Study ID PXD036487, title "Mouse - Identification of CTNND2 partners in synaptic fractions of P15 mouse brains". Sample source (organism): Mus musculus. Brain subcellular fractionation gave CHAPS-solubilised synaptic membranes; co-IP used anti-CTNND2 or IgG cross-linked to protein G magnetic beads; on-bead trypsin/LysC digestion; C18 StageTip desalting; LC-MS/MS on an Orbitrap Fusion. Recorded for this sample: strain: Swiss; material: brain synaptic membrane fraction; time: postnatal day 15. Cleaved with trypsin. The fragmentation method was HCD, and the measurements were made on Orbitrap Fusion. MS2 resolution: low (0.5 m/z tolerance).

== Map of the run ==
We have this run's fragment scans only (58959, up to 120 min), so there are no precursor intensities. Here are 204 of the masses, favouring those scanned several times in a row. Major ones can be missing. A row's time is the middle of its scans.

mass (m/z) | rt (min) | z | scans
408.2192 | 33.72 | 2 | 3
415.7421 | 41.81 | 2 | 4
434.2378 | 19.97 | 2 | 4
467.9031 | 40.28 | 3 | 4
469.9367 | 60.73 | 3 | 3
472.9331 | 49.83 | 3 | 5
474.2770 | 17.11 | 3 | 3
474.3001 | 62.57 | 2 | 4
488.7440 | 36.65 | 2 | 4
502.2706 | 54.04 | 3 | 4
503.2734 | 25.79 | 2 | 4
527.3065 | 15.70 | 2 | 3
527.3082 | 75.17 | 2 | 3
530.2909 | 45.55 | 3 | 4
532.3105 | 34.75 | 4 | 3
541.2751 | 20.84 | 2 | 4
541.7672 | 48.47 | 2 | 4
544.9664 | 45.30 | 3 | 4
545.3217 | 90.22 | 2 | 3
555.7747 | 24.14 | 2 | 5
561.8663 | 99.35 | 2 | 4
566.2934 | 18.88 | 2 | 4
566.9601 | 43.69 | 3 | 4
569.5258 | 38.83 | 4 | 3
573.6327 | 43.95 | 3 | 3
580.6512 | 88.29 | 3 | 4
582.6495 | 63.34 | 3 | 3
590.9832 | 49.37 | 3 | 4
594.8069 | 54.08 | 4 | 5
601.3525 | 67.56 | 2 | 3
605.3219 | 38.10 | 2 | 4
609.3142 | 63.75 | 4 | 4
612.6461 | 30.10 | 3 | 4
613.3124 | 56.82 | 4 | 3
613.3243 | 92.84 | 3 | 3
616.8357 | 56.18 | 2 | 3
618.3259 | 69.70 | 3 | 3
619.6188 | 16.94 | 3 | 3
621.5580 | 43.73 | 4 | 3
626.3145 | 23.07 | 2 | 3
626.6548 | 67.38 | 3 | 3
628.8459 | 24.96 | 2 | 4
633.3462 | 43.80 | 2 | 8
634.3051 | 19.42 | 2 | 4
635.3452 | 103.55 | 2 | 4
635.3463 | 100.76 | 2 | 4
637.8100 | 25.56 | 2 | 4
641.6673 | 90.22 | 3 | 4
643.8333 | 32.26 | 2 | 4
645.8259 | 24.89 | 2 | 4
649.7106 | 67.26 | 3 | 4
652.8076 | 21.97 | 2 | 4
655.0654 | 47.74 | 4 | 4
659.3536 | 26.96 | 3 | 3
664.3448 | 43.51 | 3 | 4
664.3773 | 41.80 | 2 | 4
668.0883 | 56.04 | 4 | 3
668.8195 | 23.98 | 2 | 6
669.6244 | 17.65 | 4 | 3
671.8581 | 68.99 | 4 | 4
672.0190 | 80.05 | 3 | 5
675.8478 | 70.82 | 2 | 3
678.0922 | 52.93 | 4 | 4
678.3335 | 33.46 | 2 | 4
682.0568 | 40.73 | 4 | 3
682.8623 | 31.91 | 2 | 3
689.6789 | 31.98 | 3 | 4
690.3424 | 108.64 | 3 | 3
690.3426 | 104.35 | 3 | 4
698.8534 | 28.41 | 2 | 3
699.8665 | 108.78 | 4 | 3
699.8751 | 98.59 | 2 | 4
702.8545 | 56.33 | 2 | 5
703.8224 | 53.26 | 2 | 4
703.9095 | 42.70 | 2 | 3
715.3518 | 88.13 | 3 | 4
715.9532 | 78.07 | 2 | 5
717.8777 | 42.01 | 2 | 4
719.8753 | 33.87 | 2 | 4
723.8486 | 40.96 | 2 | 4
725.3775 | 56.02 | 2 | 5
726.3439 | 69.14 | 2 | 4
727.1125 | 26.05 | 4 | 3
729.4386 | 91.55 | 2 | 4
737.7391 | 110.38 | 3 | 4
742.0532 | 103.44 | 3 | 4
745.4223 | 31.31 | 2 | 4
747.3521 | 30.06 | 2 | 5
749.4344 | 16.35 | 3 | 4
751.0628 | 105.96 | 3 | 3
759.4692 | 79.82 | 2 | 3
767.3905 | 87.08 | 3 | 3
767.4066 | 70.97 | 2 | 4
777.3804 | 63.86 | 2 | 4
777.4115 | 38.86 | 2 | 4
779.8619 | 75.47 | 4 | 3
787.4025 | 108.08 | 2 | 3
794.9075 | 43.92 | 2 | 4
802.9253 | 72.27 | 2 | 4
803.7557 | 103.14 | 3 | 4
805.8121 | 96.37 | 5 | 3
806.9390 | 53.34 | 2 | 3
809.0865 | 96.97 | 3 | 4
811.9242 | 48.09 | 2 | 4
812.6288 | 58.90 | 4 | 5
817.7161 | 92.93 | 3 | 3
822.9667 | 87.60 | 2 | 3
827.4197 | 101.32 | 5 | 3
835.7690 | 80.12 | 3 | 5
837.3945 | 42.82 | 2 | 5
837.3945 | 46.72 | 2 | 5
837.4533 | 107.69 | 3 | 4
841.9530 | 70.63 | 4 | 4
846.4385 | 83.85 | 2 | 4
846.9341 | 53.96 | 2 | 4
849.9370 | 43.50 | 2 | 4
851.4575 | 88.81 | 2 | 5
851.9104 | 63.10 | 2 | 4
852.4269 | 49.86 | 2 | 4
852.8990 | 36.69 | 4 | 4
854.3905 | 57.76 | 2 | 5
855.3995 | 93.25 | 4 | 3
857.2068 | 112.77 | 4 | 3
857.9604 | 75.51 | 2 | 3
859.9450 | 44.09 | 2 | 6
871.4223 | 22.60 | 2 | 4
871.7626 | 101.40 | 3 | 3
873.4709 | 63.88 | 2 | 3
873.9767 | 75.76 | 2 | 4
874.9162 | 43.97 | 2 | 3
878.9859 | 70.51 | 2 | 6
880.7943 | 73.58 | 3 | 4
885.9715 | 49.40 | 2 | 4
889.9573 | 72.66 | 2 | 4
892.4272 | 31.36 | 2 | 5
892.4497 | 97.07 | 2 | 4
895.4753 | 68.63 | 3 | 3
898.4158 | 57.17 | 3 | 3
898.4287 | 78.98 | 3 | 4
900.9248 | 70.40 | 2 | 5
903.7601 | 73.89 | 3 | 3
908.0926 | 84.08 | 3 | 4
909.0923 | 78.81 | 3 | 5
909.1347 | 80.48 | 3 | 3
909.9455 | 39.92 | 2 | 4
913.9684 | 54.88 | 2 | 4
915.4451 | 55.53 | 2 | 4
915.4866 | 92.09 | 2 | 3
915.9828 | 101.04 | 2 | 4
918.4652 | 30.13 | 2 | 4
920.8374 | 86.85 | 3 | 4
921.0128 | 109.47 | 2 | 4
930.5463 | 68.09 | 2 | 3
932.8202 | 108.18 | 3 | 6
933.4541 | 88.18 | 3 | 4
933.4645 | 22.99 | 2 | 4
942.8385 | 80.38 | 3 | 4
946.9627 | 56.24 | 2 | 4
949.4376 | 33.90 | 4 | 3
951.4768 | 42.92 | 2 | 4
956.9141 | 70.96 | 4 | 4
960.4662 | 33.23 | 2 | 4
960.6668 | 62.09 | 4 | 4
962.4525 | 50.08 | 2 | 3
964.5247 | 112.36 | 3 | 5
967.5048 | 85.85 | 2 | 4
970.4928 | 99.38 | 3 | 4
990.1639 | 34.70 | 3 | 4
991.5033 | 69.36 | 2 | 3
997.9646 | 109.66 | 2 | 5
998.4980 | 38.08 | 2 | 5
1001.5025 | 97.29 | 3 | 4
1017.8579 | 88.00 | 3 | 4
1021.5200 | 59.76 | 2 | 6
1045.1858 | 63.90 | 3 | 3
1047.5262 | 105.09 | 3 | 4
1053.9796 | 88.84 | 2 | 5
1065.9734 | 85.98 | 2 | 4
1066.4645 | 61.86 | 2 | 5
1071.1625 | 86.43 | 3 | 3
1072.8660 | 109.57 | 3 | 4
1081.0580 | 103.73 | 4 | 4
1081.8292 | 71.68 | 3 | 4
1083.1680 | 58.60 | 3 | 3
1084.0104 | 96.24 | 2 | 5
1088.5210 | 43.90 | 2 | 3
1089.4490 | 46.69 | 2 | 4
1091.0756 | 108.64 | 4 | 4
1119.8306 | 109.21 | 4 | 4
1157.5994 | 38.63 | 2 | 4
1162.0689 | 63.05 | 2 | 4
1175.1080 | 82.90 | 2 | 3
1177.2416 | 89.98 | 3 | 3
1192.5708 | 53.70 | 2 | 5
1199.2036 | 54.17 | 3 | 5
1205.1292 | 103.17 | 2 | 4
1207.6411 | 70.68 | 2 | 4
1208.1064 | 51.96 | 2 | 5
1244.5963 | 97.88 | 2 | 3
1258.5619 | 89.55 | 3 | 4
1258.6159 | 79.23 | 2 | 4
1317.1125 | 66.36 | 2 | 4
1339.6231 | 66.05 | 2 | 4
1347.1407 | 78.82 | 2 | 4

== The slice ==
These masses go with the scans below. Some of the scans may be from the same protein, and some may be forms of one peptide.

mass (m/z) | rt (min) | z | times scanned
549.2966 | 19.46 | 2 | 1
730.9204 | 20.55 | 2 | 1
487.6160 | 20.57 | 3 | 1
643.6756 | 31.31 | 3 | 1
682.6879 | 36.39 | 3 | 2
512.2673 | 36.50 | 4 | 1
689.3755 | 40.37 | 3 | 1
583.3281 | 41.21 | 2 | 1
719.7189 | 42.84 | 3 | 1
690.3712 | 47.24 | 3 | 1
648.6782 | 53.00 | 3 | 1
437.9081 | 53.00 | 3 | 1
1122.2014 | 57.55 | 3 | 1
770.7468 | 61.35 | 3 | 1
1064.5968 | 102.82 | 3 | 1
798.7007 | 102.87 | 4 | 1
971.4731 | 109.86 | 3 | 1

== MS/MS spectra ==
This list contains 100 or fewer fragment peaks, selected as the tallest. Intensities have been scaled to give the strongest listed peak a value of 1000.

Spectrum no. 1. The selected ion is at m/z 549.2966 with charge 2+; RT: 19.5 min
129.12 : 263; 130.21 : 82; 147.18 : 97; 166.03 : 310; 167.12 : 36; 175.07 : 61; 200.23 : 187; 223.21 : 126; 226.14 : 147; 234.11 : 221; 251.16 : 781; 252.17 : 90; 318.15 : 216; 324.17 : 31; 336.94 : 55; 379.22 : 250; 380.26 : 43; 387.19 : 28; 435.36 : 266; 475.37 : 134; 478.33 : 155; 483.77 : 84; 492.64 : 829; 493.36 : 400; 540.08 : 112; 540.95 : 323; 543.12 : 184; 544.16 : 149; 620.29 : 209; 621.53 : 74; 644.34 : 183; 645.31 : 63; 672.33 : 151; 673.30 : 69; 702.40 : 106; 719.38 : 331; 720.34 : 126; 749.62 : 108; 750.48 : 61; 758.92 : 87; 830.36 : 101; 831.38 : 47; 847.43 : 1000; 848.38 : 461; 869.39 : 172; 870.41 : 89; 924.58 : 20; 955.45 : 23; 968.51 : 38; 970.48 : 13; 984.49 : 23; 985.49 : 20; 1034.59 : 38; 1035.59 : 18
Assignment: IHQVQGYPR
Certainty: 99%
Other candidates: none close
Peak identities: 175.07 = y1, 223.21 = a2, 234.11 = b2-NH3, 251.16 = b2, 379.22 = b3, 380.26 = b3 isotope, 435.36 = y3, 478.33 = b4, 492.64 = y8++, 620.29 = y5, 702.40 = y6-NH3, 719.38 = y6, 720.34 = y6 isotope, 830.36 = y7-NH3, 831.38 = y7-NH3 isotope, 847.43 = y7, 848.38 = y7 isotope, 984.49 = y8

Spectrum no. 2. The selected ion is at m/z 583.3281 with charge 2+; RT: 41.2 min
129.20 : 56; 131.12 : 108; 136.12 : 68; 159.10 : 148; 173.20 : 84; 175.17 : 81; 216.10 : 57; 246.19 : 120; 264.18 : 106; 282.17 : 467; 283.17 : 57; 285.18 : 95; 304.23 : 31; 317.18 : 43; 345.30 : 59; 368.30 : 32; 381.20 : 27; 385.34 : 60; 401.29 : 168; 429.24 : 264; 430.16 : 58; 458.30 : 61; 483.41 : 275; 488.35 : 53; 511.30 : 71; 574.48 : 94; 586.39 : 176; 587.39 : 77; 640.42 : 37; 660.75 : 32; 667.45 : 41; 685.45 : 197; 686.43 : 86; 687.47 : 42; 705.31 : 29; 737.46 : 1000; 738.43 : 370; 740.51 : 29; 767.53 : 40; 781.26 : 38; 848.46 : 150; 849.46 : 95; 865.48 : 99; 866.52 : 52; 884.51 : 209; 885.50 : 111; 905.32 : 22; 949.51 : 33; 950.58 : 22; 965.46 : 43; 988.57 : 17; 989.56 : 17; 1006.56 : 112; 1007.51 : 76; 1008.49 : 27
Assignment: GSHFPVGVPLR
Certainty: 99%
Other candidates: none close
Peak identities: 175.17 = y1, 264.18 = b3-H2O, 282.17 = b3, 368.30 = y3-NH3, 385.34 = y3, 401.29 = a4, 429.24 = b4, 430.16 = b4 isotope, 511.30 = y9++, 574.48 = precursor-H2O++, 640.42 = y6, 737.46 = y7, 738.43 = y7 isotope, 884.51 = y8, 885.50 = y8 isotope

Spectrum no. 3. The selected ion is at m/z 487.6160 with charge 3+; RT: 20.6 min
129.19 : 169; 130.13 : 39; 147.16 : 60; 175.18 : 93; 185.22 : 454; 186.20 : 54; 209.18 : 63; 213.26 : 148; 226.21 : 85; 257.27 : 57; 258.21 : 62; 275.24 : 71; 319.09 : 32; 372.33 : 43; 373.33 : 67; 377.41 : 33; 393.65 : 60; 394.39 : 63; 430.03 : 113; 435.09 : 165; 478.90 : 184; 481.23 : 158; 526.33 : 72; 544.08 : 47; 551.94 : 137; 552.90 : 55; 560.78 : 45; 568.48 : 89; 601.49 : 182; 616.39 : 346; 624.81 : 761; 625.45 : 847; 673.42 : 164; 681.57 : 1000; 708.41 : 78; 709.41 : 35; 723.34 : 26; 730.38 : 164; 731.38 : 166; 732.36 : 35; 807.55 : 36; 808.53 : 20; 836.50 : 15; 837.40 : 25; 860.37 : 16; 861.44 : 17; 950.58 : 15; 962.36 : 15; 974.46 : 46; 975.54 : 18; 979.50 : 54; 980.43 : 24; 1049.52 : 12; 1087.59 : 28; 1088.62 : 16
Assignment: VLIRPEVQNHQK
Certainty: 99%
Other candidates: none close
Peak identities: 129.19 = y1-H2O, 147.16 = y1, 185.22 = a2, 213.26 = b2, 257.27 = y2-H2O, 258.21 = y2-NH3, 275.24 = y2, 377.41 = y6++, 394.39 = y3-H2O, 481.23 = y8-H2O++, 526.33 = y4, 568.48 = y9++, 624.81 = y10++, 681.57 = y11++, 708.41 = b6, 709.41 = b6 isotope, 807.55 = b7, 808.53 = b7 isotope, 979.50 = y8, 980.43 = y8 isotope

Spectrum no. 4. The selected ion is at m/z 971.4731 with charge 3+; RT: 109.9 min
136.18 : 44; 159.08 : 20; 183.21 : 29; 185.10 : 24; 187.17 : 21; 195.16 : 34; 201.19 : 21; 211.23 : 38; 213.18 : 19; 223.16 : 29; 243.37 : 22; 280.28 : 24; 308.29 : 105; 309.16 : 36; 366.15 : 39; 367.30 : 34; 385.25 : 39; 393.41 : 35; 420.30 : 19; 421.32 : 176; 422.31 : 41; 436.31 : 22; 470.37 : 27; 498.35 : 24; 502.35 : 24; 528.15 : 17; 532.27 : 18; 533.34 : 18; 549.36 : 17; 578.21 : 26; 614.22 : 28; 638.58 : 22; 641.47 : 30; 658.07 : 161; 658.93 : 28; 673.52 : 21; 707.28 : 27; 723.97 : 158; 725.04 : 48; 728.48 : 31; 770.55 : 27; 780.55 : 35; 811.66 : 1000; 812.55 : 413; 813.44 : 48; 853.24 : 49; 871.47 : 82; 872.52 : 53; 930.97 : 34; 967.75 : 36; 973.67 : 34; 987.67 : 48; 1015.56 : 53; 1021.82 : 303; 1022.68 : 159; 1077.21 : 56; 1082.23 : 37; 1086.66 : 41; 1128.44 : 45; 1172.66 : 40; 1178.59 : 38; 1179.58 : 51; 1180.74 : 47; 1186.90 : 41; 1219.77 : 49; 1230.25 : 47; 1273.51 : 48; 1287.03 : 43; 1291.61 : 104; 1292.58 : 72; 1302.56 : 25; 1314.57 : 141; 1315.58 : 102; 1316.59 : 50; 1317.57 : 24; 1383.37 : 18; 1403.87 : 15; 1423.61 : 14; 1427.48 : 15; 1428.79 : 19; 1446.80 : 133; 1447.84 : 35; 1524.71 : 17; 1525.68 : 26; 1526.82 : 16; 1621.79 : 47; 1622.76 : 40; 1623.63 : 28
Assignment: SYDFTEQPPIIPPLPSDSSSLLCYSR
Certainty: 99%
Other candidates: none close
Peak identities: 136.18 = imm(Y), 223.16 = a2, 366.15 = b3, 421.32 = y7++, 614.22 = b5, 641.47 = y5, 658.07 = y12++, 811.66 = y15++, 871.47 = b7, 872.52 = b7 isotope, 1015.56 = y9, 1021.82 = y19++, 1178.59 = b10, 1291.61 = b11, 1292.58 = b11 isotope, 1314.57 = y12, 1315.58 = y12 isotope, 1524.71 = y14, 1621.79 = y15, 1622.76 = y15 isotope

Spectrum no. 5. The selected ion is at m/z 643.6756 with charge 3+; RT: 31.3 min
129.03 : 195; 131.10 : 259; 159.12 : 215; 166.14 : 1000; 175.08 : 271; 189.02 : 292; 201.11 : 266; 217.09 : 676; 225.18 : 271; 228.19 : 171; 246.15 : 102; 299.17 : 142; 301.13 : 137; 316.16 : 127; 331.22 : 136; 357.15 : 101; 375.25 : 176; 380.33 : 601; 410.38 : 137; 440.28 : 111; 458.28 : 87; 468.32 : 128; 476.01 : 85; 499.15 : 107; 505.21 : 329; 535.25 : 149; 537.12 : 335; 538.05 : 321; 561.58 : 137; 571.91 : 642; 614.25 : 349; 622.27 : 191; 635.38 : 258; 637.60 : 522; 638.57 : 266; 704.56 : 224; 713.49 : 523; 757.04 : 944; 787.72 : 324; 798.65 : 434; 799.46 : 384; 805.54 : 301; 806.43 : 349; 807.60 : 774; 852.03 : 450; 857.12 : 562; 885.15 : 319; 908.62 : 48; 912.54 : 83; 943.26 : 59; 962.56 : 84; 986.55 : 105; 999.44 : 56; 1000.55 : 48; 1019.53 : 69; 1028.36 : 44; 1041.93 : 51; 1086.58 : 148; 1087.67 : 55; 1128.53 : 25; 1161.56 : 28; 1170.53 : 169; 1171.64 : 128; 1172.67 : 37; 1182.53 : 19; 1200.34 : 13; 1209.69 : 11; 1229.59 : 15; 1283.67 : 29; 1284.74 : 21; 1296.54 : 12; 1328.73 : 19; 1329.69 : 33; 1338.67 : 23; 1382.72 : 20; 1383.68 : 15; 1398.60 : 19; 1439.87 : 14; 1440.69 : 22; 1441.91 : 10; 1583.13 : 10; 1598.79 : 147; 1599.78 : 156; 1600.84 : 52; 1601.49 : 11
Assignment: SEVTSPIQRGDVTIDRR
Certainty: 99%
Other candidates: none close
Peak identities: 166.14 = y2++, 175.08 = y1, 189.02 = a2, 217.09 = b2, 301.13 = b6++, 316.16 = b3, 331.22 = y2, 380.33 = y6++, 476.01 = y12+++, 505.21 = y13+++, 535.25 = y9-H2O++, 571.91 = y15+++, 635.38 = b12++, 637.60 = precursor-H2O+++, 704.56 = y12-H2O++, 713.49 = y12++, 757.04 = y13++, 807.60 = y14++, 857.12 = y15++, 912.54 = y16-H2O++, 1170.53 = b11, 1171.64 = b11 isotope, 1328.73 = y11, 1598.79 = b15, 1599.78 = b15 isotope

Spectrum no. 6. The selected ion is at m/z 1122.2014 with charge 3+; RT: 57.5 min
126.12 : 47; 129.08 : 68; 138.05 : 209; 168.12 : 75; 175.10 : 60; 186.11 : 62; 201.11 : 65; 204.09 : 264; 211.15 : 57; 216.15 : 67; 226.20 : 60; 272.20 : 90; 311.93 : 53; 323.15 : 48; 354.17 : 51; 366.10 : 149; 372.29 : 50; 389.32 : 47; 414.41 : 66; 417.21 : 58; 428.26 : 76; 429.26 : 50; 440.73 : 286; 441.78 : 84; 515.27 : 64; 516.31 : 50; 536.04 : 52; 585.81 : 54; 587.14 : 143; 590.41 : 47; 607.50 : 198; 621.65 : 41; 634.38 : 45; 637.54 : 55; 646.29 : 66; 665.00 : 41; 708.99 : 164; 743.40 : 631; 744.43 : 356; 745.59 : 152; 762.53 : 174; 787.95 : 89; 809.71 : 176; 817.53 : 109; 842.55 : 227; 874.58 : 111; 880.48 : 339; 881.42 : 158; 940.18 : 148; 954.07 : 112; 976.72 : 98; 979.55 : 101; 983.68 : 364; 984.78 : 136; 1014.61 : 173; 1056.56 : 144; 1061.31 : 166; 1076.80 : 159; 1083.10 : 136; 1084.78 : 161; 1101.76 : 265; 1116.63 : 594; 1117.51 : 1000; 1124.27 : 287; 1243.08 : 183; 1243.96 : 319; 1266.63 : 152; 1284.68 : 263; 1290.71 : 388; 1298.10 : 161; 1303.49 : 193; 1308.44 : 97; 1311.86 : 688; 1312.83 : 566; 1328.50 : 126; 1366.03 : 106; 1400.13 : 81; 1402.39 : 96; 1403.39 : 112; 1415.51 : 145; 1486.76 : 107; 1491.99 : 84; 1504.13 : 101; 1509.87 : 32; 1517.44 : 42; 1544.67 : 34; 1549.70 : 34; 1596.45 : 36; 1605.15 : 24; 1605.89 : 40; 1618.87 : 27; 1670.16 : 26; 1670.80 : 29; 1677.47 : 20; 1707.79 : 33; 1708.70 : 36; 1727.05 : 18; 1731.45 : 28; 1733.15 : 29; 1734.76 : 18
Assignment: KERPISMINEASNYNMASDYAVHPMSPVGR
Certainty: 99%
Other candidates: none close
Peak identities: 175.10 = y1, 372.29 = y7++, 414.41 = b3, 428.26 = y4, 440.73 = y8++, 515.27 = y5, 607.50 = y11++ or b5-NH3, 646.29 = y6, 743.40 = y7, 744.43 = y7 isotope, 809.71 = y15++, 817.53 = b14++, 842.55 = b7, 874.58 = b15++, 880.48 = y8, 881.42 = y8 isotope, 940.18 = b16++, 979.55 = y9, 1076.80 = b19++, 1116.63 = precursor-H2O+++, 1243.08 = b22++, 1311.86 = b23++, 1328.50 = y12, 1415.51 = y13, 1486.76 = y14, 1605.89 = a14, 1618.87 = y29++

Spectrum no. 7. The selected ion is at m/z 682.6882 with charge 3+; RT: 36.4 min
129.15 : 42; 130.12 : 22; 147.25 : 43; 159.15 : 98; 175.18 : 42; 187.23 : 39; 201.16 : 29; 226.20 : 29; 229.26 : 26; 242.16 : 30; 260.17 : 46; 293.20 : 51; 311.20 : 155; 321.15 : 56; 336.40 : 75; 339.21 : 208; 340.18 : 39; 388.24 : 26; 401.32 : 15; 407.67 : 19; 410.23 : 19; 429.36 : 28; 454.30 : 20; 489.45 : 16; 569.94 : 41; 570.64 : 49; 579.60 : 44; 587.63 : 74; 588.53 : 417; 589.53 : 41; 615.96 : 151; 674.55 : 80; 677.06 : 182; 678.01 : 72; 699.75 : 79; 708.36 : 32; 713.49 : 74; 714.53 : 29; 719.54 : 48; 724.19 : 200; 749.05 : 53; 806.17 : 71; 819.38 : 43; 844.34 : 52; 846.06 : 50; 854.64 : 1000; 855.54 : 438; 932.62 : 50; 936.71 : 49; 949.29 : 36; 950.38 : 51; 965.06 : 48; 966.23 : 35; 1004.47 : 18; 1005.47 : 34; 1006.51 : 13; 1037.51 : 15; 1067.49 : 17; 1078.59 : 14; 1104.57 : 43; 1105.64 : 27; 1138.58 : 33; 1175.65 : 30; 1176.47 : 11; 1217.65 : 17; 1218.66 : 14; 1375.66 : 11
Assignment: GGSHPNAGPLATEADRVIQR
Certainty: 99%
Other candidates: none close
Peak identities: 175.18 = y1, 311.20 = b7++ or a4, 321.15 = b4-H2O, 336.40 = y5++, 339.21 = b4, 388.24 = b9++, 429.36 = y7++, 615.96 = y17+++, 677.06 = precursor-H2O+++, 713.49 = y13++, 749.05 = y14++, 806.17 = y15++, 854.64 = y16++, 936.71 = b19++, 1375.66 = b15

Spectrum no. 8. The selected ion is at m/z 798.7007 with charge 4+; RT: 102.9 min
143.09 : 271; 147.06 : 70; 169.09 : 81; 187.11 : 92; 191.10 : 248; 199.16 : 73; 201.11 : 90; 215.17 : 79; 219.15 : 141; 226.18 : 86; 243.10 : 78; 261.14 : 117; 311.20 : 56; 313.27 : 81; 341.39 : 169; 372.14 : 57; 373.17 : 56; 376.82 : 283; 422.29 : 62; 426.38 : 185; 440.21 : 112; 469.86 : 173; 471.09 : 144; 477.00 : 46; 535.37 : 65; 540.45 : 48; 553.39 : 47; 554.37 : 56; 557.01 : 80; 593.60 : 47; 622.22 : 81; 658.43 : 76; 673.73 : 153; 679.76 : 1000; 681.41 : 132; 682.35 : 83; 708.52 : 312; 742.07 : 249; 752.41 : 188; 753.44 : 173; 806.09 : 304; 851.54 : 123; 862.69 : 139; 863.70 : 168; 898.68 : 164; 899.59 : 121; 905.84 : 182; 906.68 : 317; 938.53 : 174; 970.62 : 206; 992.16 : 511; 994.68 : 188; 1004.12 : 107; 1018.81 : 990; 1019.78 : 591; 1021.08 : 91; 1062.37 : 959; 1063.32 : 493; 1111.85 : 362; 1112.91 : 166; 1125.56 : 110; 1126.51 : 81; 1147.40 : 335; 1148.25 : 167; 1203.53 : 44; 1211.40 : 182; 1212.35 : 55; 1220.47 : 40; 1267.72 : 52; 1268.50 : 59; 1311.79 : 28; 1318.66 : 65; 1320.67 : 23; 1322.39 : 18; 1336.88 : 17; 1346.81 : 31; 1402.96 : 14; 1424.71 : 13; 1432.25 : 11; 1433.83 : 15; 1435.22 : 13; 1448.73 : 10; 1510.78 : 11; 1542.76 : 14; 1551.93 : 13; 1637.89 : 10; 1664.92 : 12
Assignment: SMPAGLTLQAVSPQSLQGRTPEELTLLLIK
Certainty: 99%
Other candidates: none close
Peak identities: 147.06 = y1, 187.11 = y3++, 191.10 = a2, 201.11 = b2-H2O, 219.15 = b2, 243.10 = y2-NH3, 535.37 = b11++, 658.43 = b7, 679.76 = y18+++, 708.52 = y19+++, 742.07 = y13++, 806.09 = y14++, 862.69 = y15++, 905.84 = y16++, 992.16 = y28+++, 1018.81 = y18++, 1062.37 = y19++, 1111.85 = y20++, 1125.56 = b22++, 1147.40 = y21++, 1211.40 = y22++, 1267.72 = y23++, 1318.66 = y24++

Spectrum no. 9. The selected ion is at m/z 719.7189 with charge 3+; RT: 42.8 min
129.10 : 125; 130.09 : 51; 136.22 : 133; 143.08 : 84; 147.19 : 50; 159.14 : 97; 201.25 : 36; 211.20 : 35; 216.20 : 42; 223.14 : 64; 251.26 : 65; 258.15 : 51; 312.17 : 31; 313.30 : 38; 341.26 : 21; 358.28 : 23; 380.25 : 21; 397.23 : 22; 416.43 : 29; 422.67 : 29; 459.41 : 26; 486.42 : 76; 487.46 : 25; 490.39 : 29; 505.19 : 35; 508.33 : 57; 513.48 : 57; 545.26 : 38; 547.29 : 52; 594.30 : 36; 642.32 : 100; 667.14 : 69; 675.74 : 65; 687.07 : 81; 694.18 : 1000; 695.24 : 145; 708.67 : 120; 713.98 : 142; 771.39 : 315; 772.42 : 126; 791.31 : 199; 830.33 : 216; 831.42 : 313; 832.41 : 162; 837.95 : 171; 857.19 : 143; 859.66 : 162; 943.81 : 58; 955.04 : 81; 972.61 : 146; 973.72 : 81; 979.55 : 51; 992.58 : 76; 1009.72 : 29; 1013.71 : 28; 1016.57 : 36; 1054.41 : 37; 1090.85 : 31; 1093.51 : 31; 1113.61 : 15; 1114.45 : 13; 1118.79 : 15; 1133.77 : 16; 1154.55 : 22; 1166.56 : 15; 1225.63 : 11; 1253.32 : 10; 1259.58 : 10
Assignment: GRGLEEEPRGVISYQTLPR
Certainty: 95%
Other candidates: none close
Peak identities: 486.42 = y4, 487.46 = y4 isotope, 642.32 = b6, 694.18 = y12++, 713.98 = precursor-H2O+++, 771.39 = b7, 972.61 = y17++, 1133.77 = y10

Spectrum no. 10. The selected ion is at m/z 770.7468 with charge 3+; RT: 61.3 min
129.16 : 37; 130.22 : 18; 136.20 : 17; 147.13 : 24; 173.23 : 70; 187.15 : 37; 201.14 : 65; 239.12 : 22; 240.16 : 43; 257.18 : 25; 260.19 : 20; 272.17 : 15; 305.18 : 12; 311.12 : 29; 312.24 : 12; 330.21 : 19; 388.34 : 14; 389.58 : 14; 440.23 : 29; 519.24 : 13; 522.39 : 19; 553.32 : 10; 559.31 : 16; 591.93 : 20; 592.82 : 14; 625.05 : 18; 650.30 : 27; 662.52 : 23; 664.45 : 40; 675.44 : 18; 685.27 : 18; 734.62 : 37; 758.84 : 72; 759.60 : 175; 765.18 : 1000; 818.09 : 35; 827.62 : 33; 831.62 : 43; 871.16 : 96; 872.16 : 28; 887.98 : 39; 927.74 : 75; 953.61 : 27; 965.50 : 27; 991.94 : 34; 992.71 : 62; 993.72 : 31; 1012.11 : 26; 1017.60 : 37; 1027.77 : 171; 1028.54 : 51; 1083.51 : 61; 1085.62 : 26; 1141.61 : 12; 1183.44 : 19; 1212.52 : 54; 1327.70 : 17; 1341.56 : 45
Assignment: QQAELSSVREHTLAQLMQLK
Certainty: 99%
Other candidates: none close
Peak identities: 147.13 = y1, 239.12 = b2-H2O, 240.16 = b2-NH3, 257.18 = b2, 311.12 = b3-NH3, 440.23 = b4-NH3, 734.62 = y12++, 765.18 = precursor-H2O+++, 827.62 = y14++, 871.16 = y15++, 927.74 = y16++, 991.94 = y17++, 1027.77 = y18++

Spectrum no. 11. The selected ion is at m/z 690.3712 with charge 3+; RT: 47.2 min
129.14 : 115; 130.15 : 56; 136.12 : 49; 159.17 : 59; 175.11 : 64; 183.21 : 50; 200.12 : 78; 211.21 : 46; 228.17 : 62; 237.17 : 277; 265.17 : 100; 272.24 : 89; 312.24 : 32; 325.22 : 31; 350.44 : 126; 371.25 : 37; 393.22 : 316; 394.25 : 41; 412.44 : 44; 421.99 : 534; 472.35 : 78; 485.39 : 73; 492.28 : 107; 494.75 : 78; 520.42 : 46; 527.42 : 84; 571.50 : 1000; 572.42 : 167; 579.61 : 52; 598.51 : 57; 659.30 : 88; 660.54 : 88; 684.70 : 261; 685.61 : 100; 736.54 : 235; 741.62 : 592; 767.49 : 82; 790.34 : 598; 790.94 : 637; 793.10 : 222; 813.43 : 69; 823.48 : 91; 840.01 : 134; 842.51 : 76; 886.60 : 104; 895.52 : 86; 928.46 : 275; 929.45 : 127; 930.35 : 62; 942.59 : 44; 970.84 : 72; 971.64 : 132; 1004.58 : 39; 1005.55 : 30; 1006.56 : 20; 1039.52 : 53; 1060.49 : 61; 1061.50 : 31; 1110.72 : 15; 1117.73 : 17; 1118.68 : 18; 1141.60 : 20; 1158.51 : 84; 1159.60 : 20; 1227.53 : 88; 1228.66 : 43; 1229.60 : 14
Assignment: KGLSVLGASDPSDVRDSPLR
Certainty: 99%
Other candidates: none close
Peak identities: 175.11 = y1, 421.99 = y7++, 472.35 = y4, 485.39 = b5, 571.50 = y10++, 598.51 = b6, 684.70 = precursor-H2O+++, 736.54 = y14++, 741.62 = b15++, 790.34 = b16-H2O++, 793.10 = y15++, 813.43 = b9, 928.46 = b10, 929.45 = b10 isotope, 942.59 = y18++, 1141.60 = y10, 1227.53 = b13, 1228.66 = b13 isotope

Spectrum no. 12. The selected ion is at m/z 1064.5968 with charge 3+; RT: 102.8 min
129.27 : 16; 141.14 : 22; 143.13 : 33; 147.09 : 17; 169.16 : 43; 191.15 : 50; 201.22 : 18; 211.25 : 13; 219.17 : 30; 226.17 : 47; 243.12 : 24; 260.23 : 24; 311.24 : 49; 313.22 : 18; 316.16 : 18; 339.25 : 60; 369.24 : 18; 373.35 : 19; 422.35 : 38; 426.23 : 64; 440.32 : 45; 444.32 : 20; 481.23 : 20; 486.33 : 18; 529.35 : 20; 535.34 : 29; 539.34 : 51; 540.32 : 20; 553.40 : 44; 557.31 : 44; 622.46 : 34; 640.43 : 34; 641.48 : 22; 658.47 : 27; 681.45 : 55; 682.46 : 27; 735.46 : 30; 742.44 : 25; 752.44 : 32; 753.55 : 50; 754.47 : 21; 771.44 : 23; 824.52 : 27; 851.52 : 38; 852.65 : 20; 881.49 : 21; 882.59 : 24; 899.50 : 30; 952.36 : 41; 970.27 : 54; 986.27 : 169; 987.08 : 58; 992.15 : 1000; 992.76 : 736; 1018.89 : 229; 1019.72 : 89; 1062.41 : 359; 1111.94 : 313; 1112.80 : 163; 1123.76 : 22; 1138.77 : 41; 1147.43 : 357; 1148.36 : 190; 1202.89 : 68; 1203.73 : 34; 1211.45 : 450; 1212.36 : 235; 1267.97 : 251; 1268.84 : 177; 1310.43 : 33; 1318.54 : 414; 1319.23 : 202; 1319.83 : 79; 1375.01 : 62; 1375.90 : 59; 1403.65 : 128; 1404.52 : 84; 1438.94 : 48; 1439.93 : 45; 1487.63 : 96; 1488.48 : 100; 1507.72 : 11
The same neutral mass as scan 8, at another charge and at about the same time. Recurring here: scan 8's y18++, y19++, y20++, y21++, y22++, y23++, y24++ and y28+++.
Assignment: SMPAGLTLQAVSPQSLQGRTPEELTLLLIK
Certainty: 99%
Other candidates: none close
Peak identities: 147.09 = y1, 191.15 = a2, 219.17 = b2, 243.12 = y2-NH3, 260.23 = y2, 316.16 = b3, 373.35 = y3, 426.23 = b5-H2O, 486.33 = y4, 539.34 = b6-H2O, 540.32 = b6-H2O isotope, 557.31 = b6, 658.47 = b7, 771.44 = b8, 881.49 = b9-H2O, 899.50 = b9, 986.27 = y28-H2O+++ or y28-NH3+++, 992.15 = y28+++, 1018.89 = y18++, 1062.41 = y19++, 1111.94 = y20++, 1147.43 = y21++, 1211.45 = y22++, 1267.97 = y23++, 1318.54 = y24++, 1375.01 = y25++, 1403.65 = y26++, 1438.94 = y27++, 1487.63 = y28++

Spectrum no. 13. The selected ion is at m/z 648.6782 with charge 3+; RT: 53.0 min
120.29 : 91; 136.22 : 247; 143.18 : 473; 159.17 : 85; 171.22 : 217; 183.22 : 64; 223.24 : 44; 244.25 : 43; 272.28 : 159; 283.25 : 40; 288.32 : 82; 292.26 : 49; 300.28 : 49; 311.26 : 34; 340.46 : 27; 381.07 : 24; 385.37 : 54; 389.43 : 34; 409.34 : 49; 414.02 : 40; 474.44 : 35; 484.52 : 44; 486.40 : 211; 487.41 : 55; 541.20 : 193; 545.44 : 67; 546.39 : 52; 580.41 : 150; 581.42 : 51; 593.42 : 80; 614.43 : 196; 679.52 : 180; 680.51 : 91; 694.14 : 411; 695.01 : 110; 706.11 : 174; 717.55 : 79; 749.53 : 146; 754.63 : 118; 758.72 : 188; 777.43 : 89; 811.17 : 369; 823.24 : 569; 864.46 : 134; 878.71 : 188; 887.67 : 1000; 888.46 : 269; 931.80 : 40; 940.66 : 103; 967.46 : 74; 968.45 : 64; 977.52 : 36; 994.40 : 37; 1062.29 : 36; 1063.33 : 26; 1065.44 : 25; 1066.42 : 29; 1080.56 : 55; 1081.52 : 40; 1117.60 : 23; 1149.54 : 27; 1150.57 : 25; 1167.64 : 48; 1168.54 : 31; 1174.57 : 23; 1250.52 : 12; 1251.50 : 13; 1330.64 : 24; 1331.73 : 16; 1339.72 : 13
Assignment: GLEEEPRGVISYQTLPR
Certainty: 99%
Other candidates: none close
Peak identities: 136.22 = imm(Y), 143.18 = a2, 171.22 = b2, 272.28 = y2, 300.28 = b3, 385.37 = y3, 389.43 = y6++, 484.52 = b9++, 486.40 = y4, 487.41 = y4 isotope, 541.20 = b10++, 614.43 = y5, 694.14 = y12++, 749.53 = y13-H2O++, 758.72 = y13++, 777.43 = y6, 811.17 = b7, 823.24 = y14++, 864.46 = y7, 878.71 = y15-H2O++, 887.67 = y15++, 967.46 = b9, 977.52 = y8, 1080.56 = b10, 1081.52 = b10 isotope, 1167.64 = b11, 1168.54 = b11 isotope, 1330.64 = b12, 1331.73 = b12 isotope

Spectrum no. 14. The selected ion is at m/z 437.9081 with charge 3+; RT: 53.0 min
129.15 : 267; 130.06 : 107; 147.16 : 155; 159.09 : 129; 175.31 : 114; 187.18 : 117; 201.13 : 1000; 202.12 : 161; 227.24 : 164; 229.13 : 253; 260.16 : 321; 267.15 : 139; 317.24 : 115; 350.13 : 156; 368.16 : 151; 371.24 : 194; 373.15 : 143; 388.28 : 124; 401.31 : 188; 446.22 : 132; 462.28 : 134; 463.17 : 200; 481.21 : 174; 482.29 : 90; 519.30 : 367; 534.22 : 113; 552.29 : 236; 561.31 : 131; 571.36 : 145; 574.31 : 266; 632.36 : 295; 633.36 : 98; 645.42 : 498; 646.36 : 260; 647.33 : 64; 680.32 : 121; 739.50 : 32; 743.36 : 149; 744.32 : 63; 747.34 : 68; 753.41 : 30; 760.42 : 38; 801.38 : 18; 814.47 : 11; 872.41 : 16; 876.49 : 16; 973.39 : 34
Assignment: EHTLAQLMQLK
Certainty: 99%
Other candidates: none close
Peak identities: 129.15 = y1-H2O, 147.16 = y1, 260.16 = y2, 267.15 = b2, 350.13 = b3-H2O, 368.16 = b3, 371.24 = y3-NH3, 388.28 = y3, 463.17 = b4-H2O or b8++, 481.21 = b4, 519.30 = y4, 552.29 = b5, 574.31 = b10-H2O++, 632.36 = y5, 633.36 = y5 isotope, 680.32 = b6, 760.42 = y6

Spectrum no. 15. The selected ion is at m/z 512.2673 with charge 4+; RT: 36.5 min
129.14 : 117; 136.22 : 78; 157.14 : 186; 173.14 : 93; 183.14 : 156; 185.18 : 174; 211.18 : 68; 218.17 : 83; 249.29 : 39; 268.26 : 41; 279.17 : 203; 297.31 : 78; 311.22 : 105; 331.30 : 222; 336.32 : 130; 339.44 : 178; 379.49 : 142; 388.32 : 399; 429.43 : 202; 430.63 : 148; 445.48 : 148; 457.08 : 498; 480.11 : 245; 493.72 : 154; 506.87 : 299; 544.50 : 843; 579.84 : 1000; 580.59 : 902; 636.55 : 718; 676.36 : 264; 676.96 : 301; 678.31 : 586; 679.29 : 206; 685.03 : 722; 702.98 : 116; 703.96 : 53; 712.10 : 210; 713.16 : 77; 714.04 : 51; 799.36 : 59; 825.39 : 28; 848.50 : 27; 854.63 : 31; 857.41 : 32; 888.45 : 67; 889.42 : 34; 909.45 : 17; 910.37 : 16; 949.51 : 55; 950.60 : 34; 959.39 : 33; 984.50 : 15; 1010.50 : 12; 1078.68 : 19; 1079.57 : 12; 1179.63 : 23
The same neutral mass as scan 7, at another charge and at about the same time. Shared peaks include scan 7's b9++, y5++, y7++ and y16++.
Assignment: GGSHPNAGPLATEADRVIQR
Certainty: 99%
Other candidates: none close
Peak identities: 157.14 = y1-H2O, 311.22 = b7++ or a4, 336.32 = y5++, 388.32 = b9++, 429.43 = y7++, 457.08 = y12+++, 480.11 = b11++, 493.72 = y8++ or y14-H2O+++, 544.50 = b17+++ or y9++, 579.84 = y10++, 636.55 = y11++, 676.36 = y12-NH3++ or y12-H2O++, 678.31 = b8, 679.29 = b8 isotope, 685.03 = y12++, 854.63 = y16++, 857.41 = y7, 888.45 = b10, 889.42 = b10 isotope, 959.39 = b11

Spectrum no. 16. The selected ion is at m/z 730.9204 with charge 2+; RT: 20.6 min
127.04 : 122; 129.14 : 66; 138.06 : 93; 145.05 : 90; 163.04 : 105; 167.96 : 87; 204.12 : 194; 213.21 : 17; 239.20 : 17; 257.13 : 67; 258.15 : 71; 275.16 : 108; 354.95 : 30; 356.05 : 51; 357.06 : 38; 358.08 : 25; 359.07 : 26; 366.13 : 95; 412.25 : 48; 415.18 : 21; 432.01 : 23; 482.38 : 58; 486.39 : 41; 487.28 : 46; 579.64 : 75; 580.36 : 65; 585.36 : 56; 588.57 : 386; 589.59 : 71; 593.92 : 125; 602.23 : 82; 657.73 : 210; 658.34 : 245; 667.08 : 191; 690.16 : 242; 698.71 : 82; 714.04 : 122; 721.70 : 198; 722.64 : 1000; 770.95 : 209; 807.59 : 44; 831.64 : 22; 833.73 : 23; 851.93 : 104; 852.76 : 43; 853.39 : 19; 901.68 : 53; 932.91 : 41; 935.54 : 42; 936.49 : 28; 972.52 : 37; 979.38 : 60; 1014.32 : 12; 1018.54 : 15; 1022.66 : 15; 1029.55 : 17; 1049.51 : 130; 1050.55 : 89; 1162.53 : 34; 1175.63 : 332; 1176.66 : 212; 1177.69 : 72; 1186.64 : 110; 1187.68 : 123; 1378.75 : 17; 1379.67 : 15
Same neutral mass as scan 3, at another charge and at about the same time. The peaks in common include scan 3's b2, b7, y2 and y8.
Assignment: VLIRPEVQNHQK
Certainty: 99%
Other candidates: none close
Peak identities: 129.14 = y1-H2O, 213.21 = b2, 257.13 = y2-H2O, 258.15 = y2-NH3, 275.16 = y2, 412.25 = y3, 482.38 = b4, 593.92 = b10++, 721.70 = precursor-H2O++, 807.59 = b7, 935.54 = b8, 936.49 = b8 isotope, 979.38 = y8, 1049.51 = b9, 1050.55 = b9 isotope, 1186.64 = b10

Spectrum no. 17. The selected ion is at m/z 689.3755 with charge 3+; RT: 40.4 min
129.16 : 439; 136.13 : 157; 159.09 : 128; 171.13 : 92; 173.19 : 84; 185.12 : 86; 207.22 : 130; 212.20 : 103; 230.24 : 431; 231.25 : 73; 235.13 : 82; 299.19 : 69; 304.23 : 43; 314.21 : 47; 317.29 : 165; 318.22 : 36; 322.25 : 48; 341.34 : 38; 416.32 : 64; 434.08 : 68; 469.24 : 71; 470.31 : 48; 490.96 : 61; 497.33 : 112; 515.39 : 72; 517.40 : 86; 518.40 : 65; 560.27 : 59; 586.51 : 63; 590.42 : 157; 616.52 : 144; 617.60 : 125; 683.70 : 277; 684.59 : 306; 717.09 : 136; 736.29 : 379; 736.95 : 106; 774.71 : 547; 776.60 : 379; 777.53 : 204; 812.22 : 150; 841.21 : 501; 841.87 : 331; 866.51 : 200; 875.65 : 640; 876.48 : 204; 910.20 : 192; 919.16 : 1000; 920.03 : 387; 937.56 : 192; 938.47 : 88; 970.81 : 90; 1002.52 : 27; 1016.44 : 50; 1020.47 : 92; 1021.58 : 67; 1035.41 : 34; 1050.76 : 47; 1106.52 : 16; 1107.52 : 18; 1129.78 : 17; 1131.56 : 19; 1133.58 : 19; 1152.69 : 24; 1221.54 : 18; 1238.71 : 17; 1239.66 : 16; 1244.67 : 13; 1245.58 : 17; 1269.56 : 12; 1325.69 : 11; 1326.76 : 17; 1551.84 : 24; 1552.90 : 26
Assignment: TKSPTPESSTIASYVTLRK
Certainty: 99%
Other candidates: none close
Peak identities: 129.16 = y1-H2O, 136.13 = imm(Y), 159.09 = b3++, 212.20 = b2-H2O, 230.24 = b2, 299.19 = b3-H2O, 317.29 = b3, 416.32 = y3, 434.08 = y7++, 469.24 = y8++, 497.33 = b5-H2O, 515.39 = b5, 517.40 = y4, 616.52 = y5, 683.70 = precursor-H2O+++, 717.09 = b14-H2O++, 776.60 = y14++, 866.51 = y7, 875.65 = y16++, 910.20 = y17-H2O++, 919.16 = y17++, 937.56 = y8, 938.47 = y8 isotope, 1016.44 = b10, 1050.76 = y9, 1238.71 = y11, 1239.66 = y11 isotope, 1551.84 = y14, 1552.90 = y14 isotope

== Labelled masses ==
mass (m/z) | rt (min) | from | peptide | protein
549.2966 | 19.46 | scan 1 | IHQVQGYPR | Plekha5
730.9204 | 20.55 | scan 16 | VLIRPEVQNHQK | Plekha5
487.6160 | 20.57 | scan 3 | VLIRPEVQNHQK | Plekha5
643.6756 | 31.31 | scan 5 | SEVTSPIQRGDVTIDRR | Plekha5
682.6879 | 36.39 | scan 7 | GGSHPNAGPLATEADRVIQR | Plekha5
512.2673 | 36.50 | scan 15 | GGSHPNAGPLATEADRVIQR | Plekha5
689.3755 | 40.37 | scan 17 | TKSPTPESSTIASYVTLRK | Plekha5
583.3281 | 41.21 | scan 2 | GSHFPVGVPLR | Plekha5
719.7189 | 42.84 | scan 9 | GRGLEEEPRGVISYQTLPR | Plekha5
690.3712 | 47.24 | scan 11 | KGLSVLGASDPSDVRDSPLR | Plekha5
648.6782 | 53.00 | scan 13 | GLEEEPRGVISYQTLPR | Plekha5
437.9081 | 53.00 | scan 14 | EHTLAQLMQLK | Plekha5
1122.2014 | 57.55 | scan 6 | KERPISMINEASNYNMASDYAVHPMSPVGR | Plekha5
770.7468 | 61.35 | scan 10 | QQAELSSVREHTLAQLMQLK | Plekha5
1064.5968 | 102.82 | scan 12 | SMPAGLTLQAVSPQSLQGRTPEELTLLLIK | Plekha5
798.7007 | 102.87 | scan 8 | SMPAGLTLQAVSPQSLQGRTPEELTLLLIK | Plekha5
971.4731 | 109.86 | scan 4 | SYDFTEQPPIIPPLPSDSSSLLCYSR | Plekha5

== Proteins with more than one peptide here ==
- Scans 1, 2, 3, 4, 5, 6, 7, 8, 9, 10, 11, 12, 13, 14, 15, 16 and 17: 14 peptides of Pleckstrin homology domain containing, family A member 5 (Plekha5, E9Q6H8). These scans cover residues 116-145, 305-316, 395-414, 430-448, 570-586, 602-631, 635-654, 917-942, 953-961, 1007-1036 and 1087-1106 of its 1269 residues.